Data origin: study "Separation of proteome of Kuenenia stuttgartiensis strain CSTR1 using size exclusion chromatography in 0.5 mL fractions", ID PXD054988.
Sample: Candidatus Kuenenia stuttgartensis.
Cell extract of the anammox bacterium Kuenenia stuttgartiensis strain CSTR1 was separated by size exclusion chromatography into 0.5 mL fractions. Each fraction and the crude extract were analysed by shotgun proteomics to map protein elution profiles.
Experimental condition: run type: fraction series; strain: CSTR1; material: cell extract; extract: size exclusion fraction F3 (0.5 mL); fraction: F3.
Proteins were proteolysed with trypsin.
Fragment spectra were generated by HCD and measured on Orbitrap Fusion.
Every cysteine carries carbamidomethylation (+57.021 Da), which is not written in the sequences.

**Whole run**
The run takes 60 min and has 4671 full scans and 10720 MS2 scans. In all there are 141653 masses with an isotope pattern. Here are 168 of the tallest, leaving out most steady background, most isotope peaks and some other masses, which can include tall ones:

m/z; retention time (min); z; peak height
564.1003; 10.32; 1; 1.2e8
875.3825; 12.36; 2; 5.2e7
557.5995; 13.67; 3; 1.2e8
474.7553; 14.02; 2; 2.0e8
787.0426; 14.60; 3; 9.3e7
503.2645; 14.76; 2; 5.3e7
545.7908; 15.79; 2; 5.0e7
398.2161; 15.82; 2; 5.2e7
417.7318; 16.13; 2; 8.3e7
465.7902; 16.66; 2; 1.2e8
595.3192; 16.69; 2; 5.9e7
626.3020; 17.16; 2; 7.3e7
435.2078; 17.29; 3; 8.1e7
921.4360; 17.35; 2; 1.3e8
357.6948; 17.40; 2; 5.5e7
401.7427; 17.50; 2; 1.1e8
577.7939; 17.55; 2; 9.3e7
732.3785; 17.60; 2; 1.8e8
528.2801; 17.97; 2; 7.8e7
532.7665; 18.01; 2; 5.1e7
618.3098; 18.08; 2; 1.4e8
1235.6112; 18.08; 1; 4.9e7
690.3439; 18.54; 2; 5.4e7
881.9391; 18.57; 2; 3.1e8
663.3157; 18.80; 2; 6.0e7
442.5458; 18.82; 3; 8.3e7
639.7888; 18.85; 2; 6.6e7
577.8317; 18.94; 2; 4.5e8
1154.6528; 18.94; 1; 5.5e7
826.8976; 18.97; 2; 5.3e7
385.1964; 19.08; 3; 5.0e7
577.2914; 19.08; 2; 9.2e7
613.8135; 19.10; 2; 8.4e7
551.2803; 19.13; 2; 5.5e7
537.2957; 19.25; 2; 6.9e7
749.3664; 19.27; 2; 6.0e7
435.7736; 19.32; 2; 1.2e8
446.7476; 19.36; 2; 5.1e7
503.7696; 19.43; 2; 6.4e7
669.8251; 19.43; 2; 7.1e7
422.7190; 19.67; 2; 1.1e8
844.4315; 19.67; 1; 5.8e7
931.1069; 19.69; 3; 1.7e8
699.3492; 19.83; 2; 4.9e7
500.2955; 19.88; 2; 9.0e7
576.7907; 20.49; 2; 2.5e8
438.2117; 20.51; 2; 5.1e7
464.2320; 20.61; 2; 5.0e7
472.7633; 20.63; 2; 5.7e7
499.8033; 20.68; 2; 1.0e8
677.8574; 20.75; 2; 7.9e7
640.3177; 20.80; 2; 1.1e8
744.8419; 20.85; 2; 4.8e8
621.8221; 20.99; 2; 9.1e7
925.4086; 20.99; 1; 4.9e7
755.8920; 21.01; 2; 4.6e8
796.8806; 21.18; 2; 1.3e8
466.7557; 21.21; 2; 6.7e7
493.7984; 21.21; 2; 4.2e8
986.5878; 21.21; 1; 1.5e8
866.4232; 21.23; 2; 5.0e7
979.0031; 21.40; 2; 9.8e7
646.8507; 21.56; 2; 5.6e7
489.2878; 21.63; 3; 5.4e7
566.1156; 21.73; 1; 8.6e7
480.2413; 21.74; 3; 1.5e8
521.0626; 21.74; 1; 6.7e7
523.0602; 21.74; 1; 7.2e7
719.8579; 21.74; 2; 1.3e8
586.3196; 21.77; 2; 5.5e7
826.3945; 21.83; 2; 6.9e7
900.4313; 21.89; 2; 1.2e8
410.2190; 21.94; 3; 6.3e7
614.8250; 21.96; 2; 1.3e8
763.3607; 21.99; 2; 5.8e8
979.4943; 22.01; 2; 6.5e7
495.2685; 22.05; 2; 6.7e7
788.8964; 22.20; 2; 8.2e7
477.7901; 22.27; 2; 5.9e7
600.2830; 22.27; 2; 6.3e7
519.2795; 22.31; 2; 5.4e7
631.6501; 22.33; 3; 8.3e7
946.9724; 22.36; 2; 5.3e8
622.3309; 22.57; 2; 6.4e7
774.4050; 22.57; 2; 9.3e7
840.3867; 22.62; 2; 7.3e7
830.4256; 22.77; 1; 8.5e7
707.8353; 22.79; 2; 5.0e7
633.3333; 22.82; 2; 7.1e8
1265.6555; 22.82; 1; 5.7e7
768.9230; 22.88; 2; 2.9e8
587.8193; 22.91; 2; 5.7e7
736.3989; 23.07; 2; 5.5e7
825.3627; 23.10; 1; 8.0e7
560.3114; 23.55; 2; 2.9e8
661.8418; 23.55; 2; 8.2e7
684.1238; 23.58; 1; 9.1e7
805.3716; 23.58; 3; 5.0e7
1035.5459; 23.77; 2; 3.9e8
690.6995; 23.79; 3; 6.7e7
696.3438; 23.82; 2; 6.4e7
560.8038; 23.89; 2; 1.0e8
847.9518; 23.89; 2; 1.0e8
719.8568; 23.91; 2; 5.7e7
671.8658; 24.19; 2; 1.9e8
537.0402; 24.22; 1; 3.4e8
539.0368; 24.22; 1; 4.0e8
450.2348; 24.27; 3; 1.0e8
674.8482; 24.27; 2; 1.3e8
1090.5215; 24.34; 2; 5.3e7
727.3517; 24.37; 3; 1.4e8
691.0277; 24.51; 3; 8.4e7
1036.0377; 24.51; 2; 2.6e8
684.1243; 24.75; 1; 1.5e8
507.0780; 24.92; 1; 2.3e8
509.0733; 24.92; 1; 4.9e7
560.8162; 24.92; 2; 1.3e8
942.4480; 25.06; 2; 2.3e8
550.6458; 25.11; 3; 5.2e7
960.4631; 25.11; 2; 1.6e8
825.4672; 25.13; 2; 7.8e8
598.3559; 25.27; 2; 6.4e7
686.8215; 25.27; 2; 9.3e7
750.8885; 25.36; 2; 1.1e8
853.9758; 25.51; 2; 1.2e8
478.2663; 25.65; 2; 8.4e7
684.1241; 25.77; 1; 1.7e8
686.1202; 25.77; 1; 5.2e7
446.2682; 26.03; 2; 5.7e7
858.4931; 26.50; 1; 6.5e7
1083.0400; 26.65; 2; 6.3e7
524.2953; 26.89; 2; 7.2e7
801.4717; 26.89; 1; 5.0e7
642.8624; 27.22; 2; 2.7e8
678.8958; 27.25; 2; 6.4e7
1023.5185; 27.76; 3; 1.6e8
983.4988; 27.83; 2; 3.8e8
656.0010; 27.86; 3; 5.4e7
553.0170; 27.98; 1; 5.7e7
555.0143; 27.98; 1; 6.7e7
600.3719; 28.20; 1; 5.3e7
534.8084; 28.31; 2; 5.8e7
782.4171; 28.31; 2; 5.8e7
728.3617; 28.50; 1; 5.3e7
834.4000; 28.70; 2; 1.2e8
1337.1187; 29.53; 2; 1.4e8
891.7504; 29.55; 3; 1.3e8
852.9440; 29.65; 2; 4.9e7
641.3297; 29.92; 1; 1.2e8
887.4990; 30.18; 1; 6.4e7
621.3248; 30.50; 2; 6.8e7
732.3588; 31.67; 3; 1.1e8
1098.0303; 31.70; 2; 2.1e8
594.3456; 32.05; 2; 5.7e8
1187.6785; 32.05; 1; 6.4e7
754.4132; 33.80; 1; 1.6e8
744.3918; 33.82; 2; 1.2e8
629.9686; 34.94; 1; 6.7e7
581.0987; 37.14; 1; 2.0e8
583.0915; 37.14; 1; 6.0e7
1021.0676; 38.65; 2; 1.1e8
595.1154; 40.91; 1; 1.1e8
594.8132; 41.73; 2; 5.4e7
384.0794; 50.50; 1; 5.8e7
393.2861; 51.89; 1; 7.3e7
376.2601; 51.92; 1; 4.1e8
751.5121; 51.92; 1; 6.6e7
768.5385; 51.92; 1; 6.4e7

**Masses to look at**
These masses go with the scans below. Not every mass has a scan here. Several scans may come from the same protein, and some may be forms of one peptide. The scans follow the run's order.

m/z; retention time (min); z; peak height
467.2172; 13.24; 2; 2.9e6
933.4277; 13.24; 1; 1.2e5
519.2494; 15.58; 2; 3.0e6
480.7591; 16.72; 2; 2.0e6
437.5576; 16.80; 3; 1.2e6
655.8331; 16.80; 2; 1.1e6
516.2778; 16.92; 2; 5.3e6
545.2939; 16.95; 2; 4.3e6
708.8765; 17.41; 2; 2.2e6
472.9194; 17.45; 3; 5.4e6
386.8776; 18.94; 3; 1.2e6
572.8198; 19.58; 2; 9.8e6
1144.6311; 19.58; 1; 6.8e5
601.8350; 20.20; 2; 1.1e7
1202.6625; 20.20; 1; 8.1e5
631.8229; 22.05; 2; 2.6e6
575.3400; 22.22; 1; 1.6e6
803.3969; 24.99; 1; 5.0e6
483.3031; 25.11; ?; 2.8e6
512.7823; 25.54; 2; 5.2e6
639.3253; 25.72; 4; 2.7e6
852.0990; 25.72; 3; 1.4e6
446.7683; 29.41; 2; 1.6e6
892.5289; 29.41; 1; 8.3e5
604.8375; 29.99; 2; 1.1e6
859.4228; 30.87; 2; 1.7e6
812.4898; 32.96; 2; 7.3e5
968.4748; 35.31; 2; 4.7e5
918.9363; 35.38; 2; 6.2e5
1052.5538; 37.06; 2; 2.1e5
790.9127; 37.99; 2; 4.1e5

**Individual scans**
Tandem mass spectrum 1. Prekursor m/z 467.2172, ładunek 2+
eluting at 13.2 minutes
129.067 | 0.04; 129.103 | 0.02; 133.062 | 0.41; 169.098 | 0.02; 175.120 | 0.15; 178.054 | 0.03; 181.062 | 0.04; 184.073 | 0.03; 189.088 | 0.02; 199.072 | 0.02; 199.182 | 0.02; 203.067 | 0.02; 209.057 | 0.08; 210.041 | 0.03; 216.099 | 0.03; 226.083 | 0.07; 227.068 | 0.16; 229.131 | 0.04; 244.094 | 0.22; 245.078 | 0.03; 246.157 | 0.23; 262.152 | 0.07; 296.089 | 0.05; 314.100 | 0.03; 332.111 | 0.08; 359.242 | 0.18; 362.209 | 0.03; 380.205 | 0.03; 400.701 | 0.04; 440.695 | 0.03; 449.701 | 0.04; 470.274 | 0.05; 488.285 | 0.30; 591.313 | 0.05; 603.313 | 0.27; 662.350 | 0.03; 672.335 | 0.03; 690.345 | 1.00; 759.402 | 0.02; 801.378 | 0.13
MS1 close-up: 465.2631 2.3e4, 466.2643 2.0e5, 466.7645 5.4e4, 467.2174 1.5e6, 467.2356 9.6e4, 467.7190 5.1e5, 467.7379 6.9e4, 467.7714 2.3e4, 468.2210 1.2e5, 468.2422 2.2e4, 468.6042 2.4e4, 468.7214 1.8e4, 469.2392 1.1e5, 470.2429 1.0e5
Suggested sequence: DQSDEIAR
Probability: 99%
Fragment assignments:
690.345: y6
488.285: y4
603.313: y5
246.157: y2
244.094: b2
359.242: y3
227.068: b2-NH3
175.120: y1
801.378: y7-NH3
332.111: int(SDE)
226.083: b2-H2O
470.274: y4-H2O
229.131: y2-NH3
400.701: y7-H2O++
672.335: y6-H2O
314.100: b3-NH3
245.078: int(DE)
216.099: a2
203.067: int(SD)

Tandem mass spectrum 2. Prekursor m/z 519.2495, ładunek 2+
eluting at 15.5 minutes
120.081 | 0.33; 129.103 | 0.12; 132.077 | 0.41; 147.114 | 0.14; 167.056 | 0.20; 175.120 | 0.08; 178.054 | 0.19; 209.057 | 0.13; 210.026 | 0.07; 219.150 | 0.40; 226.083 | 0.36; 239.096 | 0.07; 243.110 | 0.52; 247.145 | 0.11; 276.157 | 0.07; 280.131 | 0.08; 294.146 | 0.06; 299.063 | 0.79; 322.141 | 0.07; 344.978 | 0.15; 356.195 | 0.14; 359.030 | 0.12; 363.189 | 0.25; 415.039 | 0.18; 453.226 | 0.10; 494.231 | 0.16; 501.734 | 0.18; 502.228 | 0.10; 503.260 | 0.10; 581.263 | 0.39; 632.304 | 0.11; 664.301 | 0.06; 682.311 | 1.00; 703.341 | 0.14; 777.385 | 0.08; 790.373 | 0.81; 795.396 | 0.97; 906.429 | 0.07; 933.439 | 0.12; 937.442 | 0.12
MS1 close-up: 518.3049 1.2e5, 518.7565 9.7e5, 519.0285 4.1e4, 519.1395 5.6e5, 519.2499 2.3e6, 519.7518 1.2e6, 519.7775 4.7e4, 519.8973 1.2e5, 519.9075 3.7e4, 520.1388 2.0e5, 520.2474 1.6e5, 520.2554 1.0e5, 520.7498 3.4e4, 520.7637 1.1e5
Suggested sequence: NQLTSMSEK
Probability: 99%
Fragment assignments:
682.311: y6
795.396: y7
243.110: b2
581.263: y5
226.083: b2-NH3
363.189: y3
494.231: y4
356.195: b3
147.114: y1
129.103: y1-H2O
453.226: y8-H2O++
777.385: y7-H2O
276.157: y2
906.429: y8-NH3
664.301: y6-H2O

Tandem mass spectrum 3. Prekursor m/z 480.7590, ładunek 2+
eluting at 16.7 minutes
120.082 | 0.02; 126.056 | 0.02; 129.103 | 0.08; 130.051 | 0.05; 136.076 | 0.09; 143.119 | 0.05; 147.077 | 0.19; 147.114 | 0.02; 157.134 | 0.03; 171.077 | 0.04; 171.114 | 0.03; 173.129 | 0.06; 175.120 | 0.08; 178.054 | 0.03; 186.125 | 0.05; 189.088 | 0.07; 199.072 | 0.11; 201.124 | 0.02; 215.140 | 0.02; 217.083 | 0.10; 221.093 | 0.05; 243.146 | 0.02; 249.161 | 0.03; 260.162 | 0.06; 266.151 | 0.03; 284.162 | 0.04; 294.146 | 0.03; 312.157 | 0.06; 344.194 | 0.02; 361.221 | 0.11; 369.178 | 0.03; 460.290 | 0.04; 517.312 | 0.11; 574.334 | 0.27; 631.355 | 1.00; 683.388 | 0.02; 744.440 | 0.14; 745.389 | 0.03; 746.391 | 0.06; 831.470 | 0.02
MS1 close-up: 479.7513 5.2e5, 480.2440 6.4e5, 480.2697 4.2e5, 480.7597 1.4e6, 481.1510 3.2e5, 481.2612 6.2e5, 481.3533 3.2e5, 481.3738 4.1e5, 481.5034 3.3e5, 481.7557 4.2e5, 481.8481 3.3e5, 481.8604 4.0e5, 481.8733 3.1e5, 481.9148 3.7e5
Suggested sequence: ESIGGGVSVR
Probability: 99%
Fragment assignments:
631.355: y7
574.334: y6
744.440: y8
361.221: y3
199.072: b2-H2O
517.312: y5
217.083: b2
175.120: y1
189.088: a2
173.129: int(SI-CO)
312.157: b3-H2O
143.119: int(IG-CO)
460.290: y4
369.178: b4-H2O
171.114: int(IG)
344.194: y3-NH3
831.470: y9
201.124: int(SI)

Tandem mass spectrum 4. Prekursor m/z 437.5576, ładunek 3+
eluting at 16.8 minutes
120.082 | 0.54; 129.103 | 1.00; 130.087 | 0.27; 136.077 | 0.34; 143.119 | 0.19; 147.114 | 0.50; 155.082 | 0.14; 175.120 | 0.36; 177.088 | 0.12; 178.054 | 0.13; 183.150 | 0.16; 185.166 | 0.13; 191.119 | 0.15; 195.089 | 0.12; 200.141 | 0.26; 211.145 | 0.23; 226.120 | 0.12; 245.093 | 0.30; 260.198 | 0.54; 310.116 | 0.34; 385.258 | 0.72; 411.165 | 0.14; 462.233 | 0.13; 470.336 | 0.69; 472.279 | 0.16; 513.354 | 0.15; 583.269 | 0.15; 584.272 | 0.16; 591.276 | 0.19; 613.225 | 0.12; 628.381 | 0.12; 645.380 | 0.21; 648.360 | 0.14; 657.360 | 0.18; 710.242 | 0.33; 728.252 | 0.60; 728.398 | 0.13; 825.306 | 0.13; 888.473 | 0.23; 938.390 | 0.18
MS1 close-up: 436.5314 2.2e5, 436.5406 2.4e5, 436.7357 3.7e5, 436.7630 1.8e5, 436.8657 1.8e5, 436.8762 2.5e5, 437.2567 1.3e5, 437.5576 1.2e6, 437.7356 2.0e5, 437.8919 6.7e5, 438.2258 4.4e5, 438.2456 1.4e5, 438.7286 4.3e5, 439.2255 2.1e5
Suggested sequence: IDGHTDSDPIIK
Probability: 90%
Fragment assignments:
129.103: y1-H2O
470.336: y4
260.198: y2
147.114: y1
310.116: int(DGH)
130.087: y1-NH3
888.473: y8
938.390: b9
411.165: int(DGHT)

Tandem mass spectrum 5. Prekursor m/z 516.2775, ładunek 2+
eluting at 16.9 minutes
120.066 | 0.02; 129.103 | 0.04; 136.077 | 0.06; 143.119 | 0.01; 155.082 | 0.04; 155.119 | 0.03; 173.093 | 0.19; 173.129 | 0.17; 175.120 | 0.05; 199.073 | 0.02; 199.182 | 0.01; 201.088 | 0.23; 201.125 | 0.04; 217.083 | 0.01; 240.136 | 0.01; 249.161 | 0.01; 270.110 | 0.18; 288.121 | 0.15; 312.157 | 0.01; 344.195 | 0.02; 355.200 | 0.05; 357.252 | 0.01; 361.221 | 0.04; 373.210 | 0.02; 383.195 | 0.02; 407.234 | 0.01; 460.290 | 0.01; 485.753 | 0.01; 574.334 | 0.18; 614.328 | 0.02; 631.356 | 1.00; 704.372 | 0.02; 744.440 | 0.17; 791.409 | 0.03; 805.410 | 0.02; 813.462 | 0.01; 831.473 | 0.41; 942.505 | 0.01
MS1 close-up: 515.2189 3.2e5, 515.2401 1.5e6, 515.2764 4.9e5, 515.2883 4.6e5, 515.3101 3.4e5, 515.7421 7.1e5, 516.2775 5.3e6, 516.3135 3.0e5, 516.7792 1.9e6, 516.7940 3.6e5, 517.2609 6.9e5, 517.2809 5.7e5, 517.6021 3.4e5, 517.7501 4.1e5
Against scan 3, this peptide measures about 71.04 Da heavier. The peaks in common include scan 3's y1, y3, y4, y6, y7, y8 and y9. Shifted by that mass: scan 3's b2 to 288.121 (b3 here).
Suggested sequence: AESIGGGVSVR
Probability: 99%
Fragment assignments:
631.356: y7
831.473: y9
201.088: b2
173.093: a2
270.110: b3-H2O
574.334: y6
173.129: int(SI-CO)
744.440: y8
288.121: b3
175.120: y1
201.125: int(SI)
361.221: y3
383.195: b4-H2O
199.073: int(ES-H2O)
614.328: y7-NH3
344.195: y3-NH3
460.290: y4
407.234: y9-H2O++
217.083: int(ES)
813.462: y9-H2O
942.505: y10-H2O

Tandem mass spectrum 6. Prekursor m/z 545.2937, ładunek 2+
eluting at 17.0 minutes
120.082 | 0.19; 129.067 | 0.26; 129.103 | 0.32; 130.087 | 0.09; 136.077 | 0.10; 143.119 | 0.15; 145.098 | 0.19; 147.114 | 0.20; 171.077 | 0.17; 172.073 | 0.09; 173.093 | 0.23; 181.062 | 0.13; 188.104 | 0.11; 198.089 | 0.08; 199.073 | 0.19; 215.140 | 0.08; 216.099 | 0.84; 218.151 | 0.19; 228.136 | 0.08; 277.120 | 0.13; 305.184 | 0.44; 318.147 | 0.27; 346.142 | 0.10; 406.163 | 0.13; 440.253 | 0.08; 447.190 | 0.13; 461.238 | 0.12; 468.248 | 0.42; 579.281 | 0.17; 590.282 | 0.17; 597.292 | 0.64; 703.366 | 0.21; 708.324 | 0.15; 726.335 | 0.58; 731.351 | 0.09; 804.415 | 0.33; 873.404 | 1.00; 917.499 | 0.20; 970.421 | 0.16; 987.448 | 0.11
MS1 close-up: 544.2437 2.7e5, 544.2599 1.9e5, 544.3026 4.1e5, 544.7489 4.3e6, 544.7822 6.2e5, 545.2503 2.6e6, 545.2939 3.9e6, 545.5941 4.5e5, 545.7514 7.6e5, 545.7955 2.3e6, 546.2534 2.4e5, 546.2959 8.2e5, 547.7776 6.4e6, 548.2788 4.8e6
Suggested sequence: TALTIEGQEK
Probability: 99%
Fragment assignments:
804.415: y7
129.103: y1-H2O
173.093: b2
703.366: y6
917.499: y8
147.114: y1
145.098: a2
590.282: y5
461.238: y4
130.087: y1-NH3

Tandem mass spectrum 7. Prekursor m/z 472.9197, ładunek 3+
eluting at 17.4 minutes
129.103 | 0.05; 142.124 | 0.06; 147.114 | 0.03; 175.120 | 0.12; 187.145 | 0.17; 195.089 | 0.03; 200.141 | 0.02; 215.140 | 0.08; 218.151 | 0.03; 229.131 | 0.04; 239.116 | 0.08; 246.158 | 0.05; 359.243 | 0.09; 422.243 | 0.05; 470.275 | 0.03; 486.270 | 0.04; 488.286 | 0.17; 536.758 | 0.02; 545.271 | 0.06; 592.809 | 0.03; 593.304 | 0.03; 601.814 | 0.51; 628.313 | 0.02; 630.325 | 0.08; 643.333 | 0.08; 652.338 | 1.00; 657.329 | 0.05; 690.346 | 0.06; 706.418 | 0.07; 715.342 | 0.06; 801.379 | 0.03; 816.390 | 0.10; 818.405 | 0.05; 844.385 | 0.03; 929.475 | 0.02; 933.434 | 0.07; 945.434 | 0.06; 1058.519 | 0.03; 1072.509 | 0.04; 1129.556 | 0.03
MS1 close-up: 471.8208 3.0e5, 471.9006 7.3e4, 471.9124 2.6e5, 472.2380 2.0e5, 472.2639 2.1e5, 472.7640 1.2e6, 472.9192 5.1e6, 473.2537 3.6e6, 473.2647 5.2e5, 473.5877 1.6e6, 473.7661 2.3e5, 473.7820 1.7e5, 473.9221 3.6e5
Compared with scan 1, the neutral mass is about 483.32 Da heavier. The peaks in common include scan 1's y1, y2, y3, y4 and y6.
Suggested sequence: ITIRDQSDEIAR
Probability: 99%
Fragment assignments:
652.338: y11++
601.814: y10++
488.286: y4
187.145: a2
175.120: y1
359.243: y3
643.333: y11-H2O++
215.140: b2
933.434: y8
690.346: y6
545.271: y9++
246.158: y2
818.405: y7
1072.509: y9-NH3
486.270: int(TIRD)
229.131: y2-NH3
593.304: y10-NH3++
801.379: y7-NH3
592.809: y10-H2O++
1058.519: b9
470.275: y4-H2O
536.758: y9-NH3++
929.475: b8

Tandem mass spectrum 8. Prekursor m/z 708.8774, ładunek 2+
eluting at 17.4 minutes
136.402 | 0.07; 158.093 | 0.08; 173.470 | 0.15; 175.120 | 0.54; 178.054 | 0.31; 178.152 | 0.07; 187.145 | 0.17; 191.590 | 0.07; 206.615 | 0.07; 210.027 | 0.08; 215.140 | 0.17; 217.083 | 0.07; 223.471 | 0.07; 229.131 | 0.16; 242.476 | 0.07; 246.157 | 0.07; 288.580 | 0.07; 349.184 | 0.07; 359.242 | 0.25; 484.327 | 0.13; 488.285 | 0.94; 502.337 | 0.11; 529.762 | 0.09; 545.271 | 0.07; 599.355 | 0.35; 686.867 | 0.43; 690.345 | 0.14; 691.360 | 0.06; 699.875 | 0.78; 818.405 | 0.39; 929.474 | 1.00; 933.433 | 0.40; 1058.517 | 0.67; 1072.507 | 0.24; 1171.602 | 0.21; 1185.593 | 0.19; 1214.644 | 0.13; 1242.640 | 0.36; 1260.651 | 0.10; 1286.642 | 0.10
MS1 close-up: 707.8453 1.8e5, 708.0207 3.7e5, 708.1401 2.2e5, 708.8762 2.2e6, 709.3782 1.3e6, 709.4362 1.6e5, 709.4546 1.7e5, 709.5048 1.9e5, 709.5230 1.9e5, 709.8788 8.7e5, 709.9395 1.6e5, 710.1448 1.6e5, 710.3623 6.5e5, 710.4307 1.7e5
The same neutral mass as scan 7, at another charge and at about the same time. Shared peaks include scan 7's y1, y2, y3, y4, y6, y7, y8 and y9++.
Suggested sequence: ITIRDQSDEIAR
Probability: 99%
Fragment assignments:
929.474: b8
488.285: y4
699.875: p-H2O++
1058.517: b9
175.120: y1
933.433: y8
818.405: y7
1242.640: b11
599.355: b5
359.242: y3
1072.507: y9-NH3
1171.602: b10
1185.593: y10-NH3
187.145: a2
215.140: b2
229.131: y2-NH3
690.345: y6
1214.644: a11
484.327: b4
1286.642: y11-NH3
529.762: b9++
158.093: y1-NH3
545.271: y9++
246.157: y2

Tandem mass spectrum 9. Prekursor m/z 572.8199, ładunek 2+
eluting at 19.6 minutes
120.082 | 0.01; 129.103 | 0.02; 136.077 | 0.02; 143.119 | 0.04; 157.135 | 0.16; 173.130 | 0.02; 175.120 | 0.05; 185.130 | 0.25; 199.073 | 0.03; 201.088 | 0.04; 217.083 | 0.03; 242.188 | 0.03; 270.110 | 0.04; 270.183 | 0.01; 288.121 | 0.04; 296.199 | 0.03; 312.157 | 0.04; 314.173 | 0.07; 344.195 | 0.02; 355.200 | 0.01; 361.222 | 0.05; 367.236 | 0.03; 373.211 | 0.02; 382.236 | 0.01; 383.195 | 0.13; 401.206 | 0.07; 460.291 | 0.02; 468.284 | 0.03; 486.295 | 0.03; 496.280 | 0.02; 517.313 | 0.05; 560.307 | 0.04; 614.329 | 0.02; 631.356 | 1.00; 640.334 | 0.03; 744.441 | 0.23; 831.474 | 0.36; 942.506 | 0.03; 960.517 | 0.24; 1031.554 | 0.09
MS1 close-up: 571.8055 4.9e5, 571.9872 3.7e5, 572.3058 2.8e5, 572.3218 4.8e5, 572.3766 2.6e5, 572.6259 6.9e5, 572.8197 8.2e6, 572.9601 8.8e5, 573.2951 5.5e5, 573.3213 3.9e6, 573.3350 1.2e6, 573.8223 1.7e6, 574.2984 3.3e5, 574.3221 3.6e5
Compared with scan 5, the neutral mass is about 113.08 Da heavier. Recurring here: scan 5's y1, y3, y4, y7, y8 and y9. Moved by the same mass: that scan's b2 to 314.173 (b3 here), b3 to 401.206 (b4 here).
Suggested sequence: LAESIGGGVSVR
Probability: 99%
Fragment assignments:
631.356: y7
831.474: y9
185.130: b2
960.517: y10
744.441: y8
157.135: a2
383.195: b4-H2O
1031.554: y11
314.173: b3
401.206: b4
517.313: y5
175.120: y1
361.222: y3
201.088: int(AE)
270.110: int(AES-H2O)
288.121: int(AES)
942.506: y10-H2O
199.073: int(ES-H2O)
217.083: int(ES)
496.280: b5-H2O
614.329: y7-NH3
460.291: y4
373.211: a4
344.195: y3-NH3

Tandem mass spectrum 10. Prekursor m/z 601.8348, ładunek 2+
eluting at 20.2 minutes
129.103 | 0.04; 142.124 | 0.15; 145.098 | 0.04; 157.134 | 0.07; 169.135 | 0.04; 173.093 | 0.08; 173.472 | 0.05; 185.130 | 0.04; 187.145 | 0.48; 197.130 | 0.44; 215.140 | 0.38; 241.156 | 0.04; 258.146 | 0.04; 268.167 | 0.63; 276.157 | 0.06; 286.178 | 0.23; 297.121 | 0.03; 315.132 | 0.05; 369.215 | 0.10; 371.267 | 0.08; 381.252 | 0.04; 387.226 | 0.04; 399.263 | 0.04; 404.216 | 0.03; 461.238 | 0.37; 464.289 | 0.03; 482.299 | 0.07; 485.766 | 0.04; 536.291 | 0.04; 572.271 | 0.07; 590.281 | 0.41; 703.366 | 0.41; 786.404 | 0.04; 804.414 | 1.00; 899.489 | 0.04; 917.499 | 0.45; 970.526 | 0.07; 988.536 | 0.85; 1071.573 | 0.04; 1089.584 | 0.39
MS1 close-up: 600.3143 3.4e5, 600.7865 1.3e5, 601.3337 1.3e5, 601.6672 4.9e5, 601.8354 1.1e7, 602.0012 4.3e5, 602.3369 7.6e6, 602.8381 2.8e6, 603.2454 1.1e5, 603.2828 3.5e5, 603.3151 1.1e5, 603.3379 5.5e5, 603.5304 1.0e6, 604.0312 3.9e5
Relative to scan 6, this peptide measures about 113.08 Da heavier. The peaks in common include scan 6's y4, y5, y6, y7 and y8. Shifted by that mass: scan 6's b2 to 286.178 (b3 here).
Suggested sequence: ITALTIEGQEK
Probability: 99%
Fragment assignments:
804.414: y7
988.536: y9
268.167: b3-H2O
187.145: a2
917.499: y8
197.130: b2-H2O
590.281: y5
703.366: y6
1089.584: y10
215.140: b2
461.238: y4
286.178: b3
173.093: int(TA)
371.267: a4
970.526: y9-H2O
482.299: b5-H2O
157.134: int(AL-CO)
572.271: y5-H2O
276.157: y2
315.132: int(EGQ)
258.146: y2-H2O
485.766: y9-H2O++
387.226: int(TALT)
145.098: int(TA-CO)
129.103: y1-H2O
536.291: y10-H2O++
1071.573: y10-H2O
786.404: y7-H2O
185.130: int(AL)
381.252: b4-H2O
399.263: b4
899.489: y8-H2O
404.216: y3
297.121: int(EGQ-H2O)

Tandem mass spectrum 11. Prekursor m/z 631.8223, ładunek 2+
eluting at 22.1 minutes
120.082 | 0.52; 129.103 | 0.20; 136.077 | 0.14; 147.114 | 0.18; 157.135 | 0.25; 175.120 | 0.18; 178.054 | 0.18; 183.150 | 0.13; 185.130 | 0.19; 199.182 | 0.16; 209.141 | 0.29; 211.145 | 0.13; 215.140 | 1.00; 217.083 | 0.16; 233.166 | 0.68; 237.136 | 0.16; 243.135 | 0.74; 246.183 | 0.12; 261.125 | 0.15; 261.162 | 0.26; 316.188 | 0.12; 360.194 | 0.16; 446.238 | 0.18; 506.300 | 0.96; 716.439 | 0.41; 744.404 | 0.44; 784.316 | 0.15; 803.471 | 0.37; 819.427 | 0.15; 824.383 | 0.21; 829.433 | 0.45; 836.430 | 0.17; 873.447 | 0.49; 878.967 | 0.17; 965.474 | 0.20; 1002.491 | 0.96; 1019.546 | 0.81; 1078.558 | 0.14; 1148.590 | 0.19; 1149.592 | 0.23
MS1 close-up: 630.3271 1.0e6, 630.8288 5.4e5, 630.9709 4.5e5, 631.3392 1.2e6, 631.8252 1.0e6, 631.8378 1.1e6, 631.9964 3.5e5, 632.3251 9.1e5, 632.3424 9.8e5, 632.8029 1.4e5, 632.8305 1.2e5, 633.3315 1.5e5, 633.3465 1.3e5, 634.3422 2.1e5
Suggested sequence: FLEENPASSLR
Probability: 90%
Fragment assignments:
1002.491: y9
233.166: a2
120.082: imm F
873.447: y8
744.404: y7
261.162: b2
175.120: y1
Probable co-eluting peptide: AIIENYIGQNK [z=2] - y1 147.114, b2 185.130, y4 446.238, y7 836.430, y8 965.474, y9 1078.558

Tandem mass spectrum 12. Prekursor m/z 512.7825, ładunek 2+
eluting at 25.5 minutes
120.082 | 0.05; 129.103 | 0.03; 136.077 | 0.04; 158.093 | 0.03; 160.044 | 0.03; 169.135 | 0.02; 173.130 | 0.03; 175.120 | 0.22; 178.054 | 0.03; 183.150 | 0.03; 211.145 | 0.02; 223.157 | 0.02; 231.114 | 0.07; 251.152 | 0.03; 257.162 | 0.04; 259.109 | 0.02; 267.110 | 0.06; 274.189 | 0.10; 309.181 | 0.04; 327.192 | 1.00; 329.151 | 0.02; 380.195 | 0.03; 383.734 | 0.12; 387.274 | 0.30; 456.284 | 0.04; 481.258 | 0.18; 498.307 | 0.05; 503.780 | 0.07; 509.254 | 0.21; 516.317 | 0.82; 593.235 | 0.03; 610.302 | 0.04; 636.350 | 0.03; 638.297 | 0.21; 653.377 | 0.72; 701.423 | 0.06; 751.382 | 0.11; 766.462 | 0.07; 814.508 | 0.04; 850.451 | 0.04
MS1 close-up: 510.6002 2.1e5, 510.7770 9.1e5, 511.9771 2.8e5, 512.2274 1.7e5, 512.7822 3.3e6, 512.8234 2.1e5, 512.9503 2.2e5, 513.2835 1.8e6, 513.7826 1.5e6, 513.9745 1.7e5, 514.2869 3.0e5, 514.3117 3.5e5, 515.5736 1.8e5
Suggested sequence: [-17.0265]-QFIHEIVR
Probability: 99%
Fragment assignments:
327.192: y5++
516.317: y4
653.377: y5
387.274: y3
175.120: y1
509.254: b4
638.297: b5
481.258: a4
383.734: y6++
751.382: b6
274.189: y2
231.114: a2
503.780: p-H2O++
766.462: y6
267.110: int(HE)
120.082: imm F
498.307: y4-H2O
257.162: y2-NH3
610.302: a5
850.451: b7
380.195: int(IHE)
251.152: int(IH)
158.093: y1-NH3
636.350: y5-NH3
223.157: int(IH-CO)
259.109: b2

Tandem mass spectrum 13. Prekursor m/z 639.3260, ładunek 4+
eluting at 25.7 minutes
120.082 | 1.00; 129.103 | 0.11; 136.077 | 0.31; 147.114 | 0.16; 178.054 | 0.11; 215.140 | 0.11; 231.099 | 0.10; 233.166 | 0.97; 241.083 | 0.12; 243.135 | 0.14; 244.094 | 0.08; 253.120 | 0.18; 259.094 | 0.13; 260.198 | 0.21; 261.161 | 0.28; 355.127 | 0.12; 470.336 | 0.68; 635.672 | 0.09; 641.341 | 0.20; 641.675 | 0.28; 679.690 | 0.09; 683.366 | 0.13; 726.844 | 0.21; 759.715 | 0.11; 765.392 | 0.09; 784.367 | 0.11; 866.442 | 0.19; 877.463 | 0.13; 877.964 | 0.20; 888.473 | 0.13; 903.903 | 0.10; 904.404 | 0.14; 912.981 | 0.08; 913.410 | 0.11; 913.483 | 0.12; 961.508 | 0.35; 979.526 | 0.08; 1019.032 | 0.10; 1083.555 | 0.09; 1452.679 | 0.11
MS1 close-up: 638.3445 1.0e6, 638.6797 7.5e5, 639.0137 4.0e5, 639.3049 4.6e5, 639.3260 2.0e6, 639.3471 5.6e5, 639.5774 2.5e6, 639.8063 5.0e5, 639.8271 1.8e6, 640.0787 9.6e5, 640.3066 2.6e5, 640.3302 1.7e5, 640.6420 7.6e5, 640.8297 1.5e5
Relative to scan 4, the neutral mass is about 1243.62 Da heavier. The peaks in common include scan 4's y1, y2, y4 and y8.
Suggested sequence: FLEENPASSLRIDGHTDSDPIIK
Probability: 90%
Fragment assignments:
120.082: imm F
233.166: a2
470.336: y4
961.508: y18++
261.161: b2
641.675: y18+++ M+1
260.198: y2
641.341: y18+++
877.964: y16++ M+1
147.114: y1
243.135: int(LE)
888.473: y8
259.094: int(EE)
877.463: y16++
913.483: y17++ M+1
241.083: int(EE-H2O)
129.103: y1-H2O
215.140: int(LE-CO)
231.099: int(EE-CO)
765.392: b14++
912.981: y17++
244.094: int(EN)

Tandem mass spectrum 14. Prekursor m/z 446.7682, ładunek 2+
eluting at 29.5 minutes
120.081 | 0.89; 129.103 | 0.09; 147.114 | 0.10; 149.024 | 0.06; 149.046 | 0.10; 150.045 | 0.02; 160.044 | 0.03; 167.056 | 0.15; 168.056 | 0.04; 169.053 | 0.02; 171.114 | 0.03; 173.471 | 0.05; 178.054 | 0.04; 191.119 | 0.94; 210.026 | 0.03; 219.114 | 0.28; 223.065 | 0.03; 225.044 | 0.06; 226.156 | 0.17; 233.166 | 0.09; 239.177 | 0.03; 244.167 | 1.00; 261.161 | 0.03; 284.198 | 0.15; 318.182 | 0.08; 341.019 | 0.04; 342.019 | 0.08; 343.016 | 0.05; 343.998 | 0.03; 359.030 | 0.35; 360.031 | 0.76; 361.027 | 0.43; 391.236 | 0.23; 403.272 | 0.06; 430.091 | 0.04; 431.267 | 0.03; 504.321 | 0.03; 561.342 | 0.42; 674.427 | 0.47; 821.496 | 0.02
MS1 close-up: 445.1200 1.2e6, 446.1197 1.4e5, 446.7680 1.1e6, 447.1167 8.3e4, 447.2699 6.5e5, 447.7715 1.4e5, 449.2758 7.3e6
Suggested sequence: AFLGLFPK
Probability: 99%
Fragment assignments:
244.167: y2
191.119: a2
120.081: imm F
674.427: y6
561.342: y5
219.114: b2
391.236: y3
226.156: y2-H2O
284.198: int(LGL)
147.114: y1
233.166: int(FL-CO)
129.103: y1-H2O
318.182: int(FLG)
431.267: int(FLGL)
171.114: int(LG)
261.161: int(FL)
504.321: y4
821.496: y7

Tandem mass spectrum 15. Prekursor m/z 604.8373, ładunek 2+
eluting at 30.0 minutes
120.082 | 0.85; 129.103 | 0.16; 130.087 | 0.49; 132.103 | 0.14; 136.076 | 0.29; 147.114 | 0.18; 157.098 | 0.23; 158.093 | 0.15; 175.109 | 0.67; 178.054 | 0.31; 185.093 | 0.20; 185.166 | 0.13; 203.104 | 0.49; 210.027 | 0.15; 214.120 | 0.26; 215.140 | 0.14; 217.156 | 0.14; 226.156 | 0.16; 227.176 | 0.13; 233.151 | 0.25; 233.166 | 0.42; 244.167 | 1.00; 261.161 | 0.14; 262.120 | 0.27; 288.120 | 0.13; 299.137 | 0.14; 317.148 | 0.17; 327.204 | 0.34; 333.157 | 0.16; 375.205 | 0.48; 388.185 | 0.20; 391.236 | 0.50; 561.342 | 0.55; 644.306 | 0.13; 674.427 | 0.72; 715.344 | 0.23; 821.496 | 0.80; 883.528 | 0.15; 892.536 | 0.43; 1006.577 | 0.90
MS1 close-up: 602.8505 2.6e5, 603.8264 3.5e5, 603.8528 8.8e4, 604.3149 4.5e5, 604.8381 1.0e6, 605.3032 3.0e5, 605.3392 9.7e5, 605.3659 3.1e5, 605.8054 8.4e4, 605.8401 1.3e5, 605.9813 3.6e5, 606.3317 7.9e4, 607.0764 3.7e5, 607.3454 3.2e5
Compared with scan 14, this peptide measures about 316.14 Da heavier. The peaks in common include scan 14's y1, y2, y3, y5, y6 and y7.
Suggested sequence: TTNAFLGLFPK
Probability: 99%
Fragment assignments:
244.167: y2
1006.577: y9
120.082: imm F
821.496: y7
674.427: y6
175.109: a2
561.342: y5
391.236: y3
130.087: y1-NH3
203.104: b2
892.536: y8
233.166: int(FL-CO)
388.185: b4
185.093: b2-H2O
147.114: y1
317.148: b3
129.103: y1-H2O
333.157: int(NAF)
226.156: y2-H2O
261.161: int(FL)
299.137: b3-H2O

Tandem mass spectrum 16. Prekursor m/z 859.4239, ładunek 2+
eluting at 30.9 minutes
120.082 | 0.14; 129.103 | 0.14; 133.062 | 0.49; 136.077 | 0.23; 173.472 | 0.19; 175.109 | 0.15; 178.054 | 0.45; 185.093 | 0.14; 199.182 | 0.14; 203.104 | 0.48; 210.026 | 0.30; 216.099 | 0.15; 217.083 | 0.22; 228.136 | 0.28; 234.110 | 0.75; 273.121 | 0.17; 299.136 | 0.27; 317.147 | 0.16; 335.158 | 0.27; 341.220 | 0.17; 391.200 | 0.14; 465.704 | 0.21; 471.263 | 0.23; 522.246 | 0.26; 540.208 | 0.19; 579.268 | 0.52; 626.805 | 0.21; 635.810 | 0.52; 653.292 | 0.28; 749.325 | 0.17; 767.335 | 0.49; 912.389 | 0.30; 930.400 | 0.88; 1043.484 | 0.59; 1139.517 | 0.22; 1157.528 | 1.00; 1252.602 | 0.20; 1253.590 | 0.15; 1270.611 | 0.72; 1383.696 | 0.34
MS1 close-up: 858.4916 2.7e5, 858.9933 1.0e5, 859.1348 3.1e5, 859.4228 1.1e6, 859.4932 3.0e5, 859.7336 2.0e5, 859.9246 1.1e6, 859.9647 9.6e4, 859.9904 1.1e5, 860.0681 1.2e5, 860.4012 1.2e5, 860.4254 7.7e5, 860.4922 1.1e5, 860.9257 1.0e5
Suggested sequence: ESHADLNYLNLLTTN
Probability: 99%
Fragment assignments:
1157.528: b10
930.400: b8
234.110: y2
1270.611: b11
1043.484: b9
635.810: b11++
579.268: b10++
133.062: y1
767.335: b7
203.104: int(TT)
1383.696: b12
912.389: b8-H2O
228.136: int(LN)
653.292: b6
335.158: y3
522.246: b9++
136.077: imm Y
217.083: b2
1139.517: b10-H2O
626.805: b11-H2O++
465.704: b8++
1252.602: b11-H2O
540.208: b5
749.325: b7-H2O
341.220: int(LNL)
317.147: y3-H2O
216.099: y2-H2O
1253.590: b11-NH3
175.109: int(TT-CO)
185.093: int(TT-H2O)
391.200: int(LNY)

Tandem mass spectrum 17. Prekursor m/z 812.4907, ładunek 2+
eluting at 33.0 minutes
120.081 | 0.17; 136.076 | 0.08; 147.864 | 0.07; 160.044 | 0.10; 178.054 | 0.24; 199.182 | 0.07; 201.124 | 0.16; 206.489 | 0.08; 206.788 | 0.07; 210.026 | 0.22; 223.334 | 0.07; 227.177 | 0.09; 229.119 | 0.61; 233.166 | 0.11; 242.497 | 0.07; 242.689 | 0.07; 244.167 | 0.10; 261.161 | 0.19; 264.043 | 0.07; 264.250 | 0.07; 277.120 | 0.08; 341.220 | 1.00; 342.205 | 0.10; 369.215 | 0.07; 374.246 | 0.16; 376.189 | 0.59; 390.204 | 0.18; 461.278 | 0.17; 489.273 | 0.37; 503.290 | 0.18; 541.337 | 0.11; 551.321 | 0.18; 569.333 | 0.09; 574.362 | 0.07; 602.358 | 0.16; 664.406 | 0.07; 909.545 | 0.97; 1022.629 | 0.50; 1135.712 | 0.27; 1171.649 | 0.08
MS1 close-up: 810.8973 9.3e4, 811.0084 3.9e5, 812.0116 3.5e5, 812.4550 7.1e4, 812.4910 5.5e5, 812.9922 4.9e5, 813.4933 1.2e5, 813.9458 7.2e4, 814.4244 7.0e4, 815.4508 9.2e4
Suggested sequence: VEFLILPTVASLPPK
Probability: 99%
Fragment assignments:
341.220: y3
909.545: y9
229.119: b2
376.189: b3
1022.629: y10
489.273: b4
1135.712: y11
261.161: int(FL)
503.290: int(EFLI)
390.204: int(EFL)
120.081: imm F
461.278: a4
374.246: int(FLI)
602.358: b5
201.124: a2
541.337: y5
233.166: int(FL-CO)
244.167: y2
569.333: int(PTVASL)
227.177: int(LI)
277.120: int(EF)
369.215: int(PTVA)
574.362: a5
199.182: int(LI-CO)

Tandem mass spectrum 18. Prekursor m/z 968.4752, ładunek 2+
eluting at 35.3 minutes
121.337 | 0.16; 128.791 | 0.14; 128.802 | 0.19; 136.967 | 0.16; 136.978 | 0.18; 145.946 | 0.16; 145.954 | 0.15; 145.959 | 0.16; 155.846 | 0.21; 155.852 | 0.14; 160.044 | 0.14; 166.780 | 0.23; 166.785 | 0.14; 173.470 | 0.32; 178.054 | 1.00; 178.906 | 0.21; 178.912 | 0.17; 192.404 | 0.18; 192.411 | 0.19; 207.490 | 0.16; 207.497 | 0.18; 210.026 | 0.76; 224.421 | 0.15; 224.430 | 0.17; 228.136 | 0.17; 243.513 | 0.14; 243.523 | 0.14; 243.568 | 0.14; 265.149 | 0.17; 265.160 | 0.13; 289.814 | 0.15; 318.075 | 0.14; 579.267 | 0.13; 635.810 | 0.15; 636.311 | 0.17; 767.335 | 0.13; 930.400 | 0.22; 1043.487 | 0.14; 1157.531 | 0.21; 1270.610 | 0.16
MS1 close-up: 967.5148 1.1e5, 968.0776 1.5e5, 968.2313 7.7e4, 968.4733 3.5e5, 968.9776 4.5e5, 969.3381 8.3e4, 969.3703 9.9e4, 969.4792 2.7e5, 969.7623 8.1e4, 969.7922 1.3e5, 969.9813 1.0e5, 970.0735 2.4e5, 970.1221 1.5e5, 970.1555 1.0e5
Against scan 16, this peptide measures about 218.10 Da heavier. The peaks in common include that scan's b7, b8, b9, b10, b10++, b11 and b11++.
Suggested sequence: ESHADLNYLNLLTTNAF
Probability: 70%
Fragment assignments:
930.400: b8
1157.531: b10
636.311: b11++ M+1
1270.610: b11
635.810: b11++
1043.487: b9
579.267: b10++
767.335: b7

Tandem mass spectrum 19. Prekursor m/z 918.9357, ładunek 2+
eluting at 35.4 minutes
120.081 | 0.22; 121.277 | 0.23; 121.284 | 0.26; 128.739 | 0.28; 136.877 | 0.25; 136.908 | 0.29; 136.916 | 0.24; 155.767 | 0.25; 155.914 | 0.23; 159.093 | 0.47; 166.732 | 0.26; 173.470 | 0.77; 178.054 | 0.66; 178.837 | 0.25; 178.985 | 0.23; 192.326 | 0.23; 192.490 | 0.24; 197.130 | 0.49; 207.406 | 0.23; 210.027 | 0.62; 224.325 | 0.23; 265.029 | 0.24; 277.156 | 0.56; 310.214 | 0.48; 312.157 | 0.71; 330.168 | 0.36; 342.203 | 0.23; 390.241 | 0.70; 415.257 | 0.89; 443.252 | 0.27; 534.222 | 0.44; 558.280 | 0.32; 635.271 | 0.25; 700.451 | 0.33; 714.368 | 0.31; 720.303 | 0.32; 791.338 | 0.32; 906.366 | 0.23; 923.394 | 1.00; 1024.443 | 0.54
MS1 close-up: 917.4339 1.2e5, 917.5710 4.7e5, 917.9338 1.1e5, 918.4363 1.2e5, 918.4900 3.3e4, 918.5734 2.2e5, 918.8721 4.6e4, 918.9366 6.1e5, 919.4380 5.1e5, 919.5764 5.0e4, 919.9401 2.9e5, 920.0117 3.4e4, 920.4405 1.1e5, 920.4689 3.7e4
Suggested sequence: DTILDVGVTPGSYEWAN
Probability: 90%
Fragment assignments:
923.394: y8
415.257: a4
312.157: b3-H2O
1024.443: y9
159.093: imm W
534.222: int(PGSYE)
330.168: b3
720.303: int(PGSYEW)
558.280: b5
714.368: b7
443.252: b4
342.203: int(ILD)
906.366: y8-NH3

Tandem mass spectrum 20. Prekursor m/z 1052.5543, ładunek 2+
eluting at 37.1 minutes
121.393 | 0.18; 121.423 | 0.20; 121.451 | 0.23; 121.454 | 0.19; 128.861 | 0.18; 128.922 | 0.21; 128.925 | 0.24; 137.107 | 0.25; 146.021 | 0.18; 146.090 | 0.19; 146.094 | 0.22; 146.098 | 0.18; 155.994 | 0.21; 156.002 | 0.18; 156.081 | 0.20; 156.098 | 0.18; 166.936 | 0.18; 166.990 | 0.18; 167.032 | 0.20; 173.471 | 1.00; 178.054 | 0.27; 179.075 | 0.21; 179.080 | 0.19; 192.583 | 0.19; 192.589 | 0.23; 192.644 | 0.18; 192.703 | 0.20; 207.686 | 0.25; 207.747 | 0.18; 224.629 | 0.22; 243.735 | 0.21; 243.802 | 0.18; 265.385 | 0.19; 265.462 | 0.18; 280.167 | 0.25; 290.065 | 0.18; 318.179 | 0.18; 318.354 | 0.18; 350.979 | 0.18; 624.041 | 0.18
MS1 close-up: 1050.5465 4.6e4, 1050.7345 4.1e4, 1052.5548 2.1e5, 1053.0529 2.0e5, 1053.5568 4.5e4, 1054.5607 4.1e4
Suggested sequence: unknown

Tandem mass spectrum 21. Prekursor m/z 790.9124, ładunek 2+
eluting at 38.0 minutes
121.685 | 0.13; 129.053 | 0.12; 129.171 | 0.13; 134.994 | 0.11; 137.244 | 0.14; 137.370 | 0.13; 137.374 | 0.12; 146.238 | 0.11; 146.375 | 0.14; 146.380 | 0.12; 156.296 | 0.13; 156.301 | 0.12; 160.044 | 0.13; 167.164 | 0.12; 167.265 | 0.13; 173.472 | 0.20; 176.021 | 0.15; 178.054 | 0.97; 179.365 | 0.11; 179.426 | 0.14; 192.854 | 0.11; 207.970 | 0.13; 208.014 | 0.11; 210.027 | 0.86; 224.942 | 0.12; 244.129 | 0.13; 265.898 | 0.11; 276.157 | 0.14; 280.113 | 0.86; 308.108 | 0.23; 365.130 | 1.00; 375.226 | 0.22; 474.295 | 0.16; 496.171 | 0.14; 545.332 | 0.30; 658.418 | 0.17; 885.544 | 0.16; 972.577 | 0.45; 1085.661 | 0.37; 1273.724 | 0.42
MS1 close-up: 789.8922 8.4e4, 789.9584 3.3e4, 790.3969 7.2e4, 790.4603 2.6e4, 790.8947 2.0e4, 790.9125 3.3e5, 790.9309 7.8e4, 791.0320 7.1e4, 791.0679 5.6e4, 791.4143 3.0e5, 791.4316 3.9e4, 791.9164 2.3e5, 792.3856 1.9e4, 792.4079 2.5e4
Suggested sequence: CFGMLSNLIAVVEK
Probability: 99%
Fragment assignments:
365.130: b3
280.113: a2
972.577: y9
1273.724: y12
1085.661: y10
545.332: y5
308.108: b2
375.226: y3
658.418: y6
474.295: y4
885.544: y8
496.171: b4
276.157: y2

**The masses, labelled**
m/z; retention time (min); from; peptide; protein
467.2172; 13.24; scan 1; DQSDEIAR; MotB
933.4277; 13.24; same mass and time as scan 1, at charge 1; DQSDEIAR; MotB
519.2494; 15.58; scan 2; NQLTSMSEK; MotB
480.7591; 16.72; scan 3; ESIGGGVSVR; MotB
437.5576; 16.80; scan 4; IDGHTDSDPIIK; MotB
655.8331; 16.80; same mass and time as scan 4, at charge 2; IDGHTDSDPIIK; MotB
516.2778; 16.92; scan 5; AESIGGGVSVR; MotB
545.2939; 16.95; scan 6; TALTIEGQEK; Methyltransferase type 11 domain-containing protein (Q1Q6V3)
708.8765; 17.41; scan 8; ITIRDQSDEIAR; MotB
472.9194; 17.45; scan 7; ITIRDQSDEIAR; MotB
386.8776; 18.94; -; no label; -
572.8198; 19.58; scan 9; LAESIGGGVSVR; MotB
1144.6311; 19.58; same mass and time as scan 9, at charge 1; LAESIGGGVSVR; MotB
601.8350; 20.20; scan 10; ITALTIEGQEK; Methyltransferase type 11 domain-containing protein (Q1Q6V3)
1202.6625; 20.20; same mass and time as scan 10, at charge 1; ITALTIEGQEK; Methyltransferase type 11 domain-containing protein (Q1Q6V3)
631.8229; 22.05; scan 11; FLEENPASSLR; MotB
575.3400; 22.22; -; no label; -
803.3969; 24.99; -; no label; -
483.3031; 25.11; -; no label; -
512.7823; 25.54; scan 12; [-17.0265]-QFIHEIVR; Methyltransferase type 11 domain-containing protein (Q1Q6V3)
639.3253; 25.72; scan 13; FLEENPASSLRIDGHTDSDPIIK; MotB
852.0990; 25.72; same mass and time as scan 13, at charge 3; FLEENPASSLRIDGHTDSDPIIK; MotB
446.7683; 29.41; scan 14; AFLGLFPK; Methyltransferase type 11 domain-containing protein (Q1Q6V3)
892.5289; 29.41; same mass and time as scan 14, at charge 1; AFLGLFPK; Methyltransferase type 11 domain-containing protein (Q1Q6V3)
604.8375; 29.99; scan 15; TTNAFLGLFPK; Methyltransferase type 11 domain-containing protein (Q1Q6V3)
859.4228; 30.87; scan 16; ESHADLNYLNLLTTN; Methyltransferase type 11 domain-containing protein (Q1Q6V3)
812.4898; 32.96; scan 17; VEFLILPTVASLPPK; MotB
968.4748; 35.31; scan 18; ESHADLNYLNLLTTNAF (uncertain); Methyltransferase type 11 domain-containing protein (Q1Q6V3), if the peptide is right
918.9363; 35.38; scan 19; DTILDVGVTPGSYEWAN; Methyltransferase type 11 domain-containing protein (Q1Q6V3)
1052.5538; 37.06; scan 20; no label; -
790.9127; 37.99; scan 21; CFGMLSNLIAVVEK; Methyltransferase type 11 domain-containing protein (Q1Q6V3)

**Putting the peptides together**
- Scans 1, 2, 3, 4, 5, 7, 8, 9, 11, 13 and 17: 10 peptides of Flagellar motor rotation protein MotB (MotB, Q1PZJ0, Kuenenia stuttgartiensis). These scans cover residues 37-48, 51-59, 73-84, 121-143 and 203-217 of its 223 residues.
- Scans 6, 10, 12, 14, 15, 16, 19 and 21: 8 peptides of Methyltransferase type 11 domain-containing protein (KsCSTR_35010, Q1Q6V3, Kuenenia stuttgartiensis). These scans cover residues 49-65, 77-87, 135-142, 185-207 and 218-231 of its 231 residues. Scan 18 may belong here too.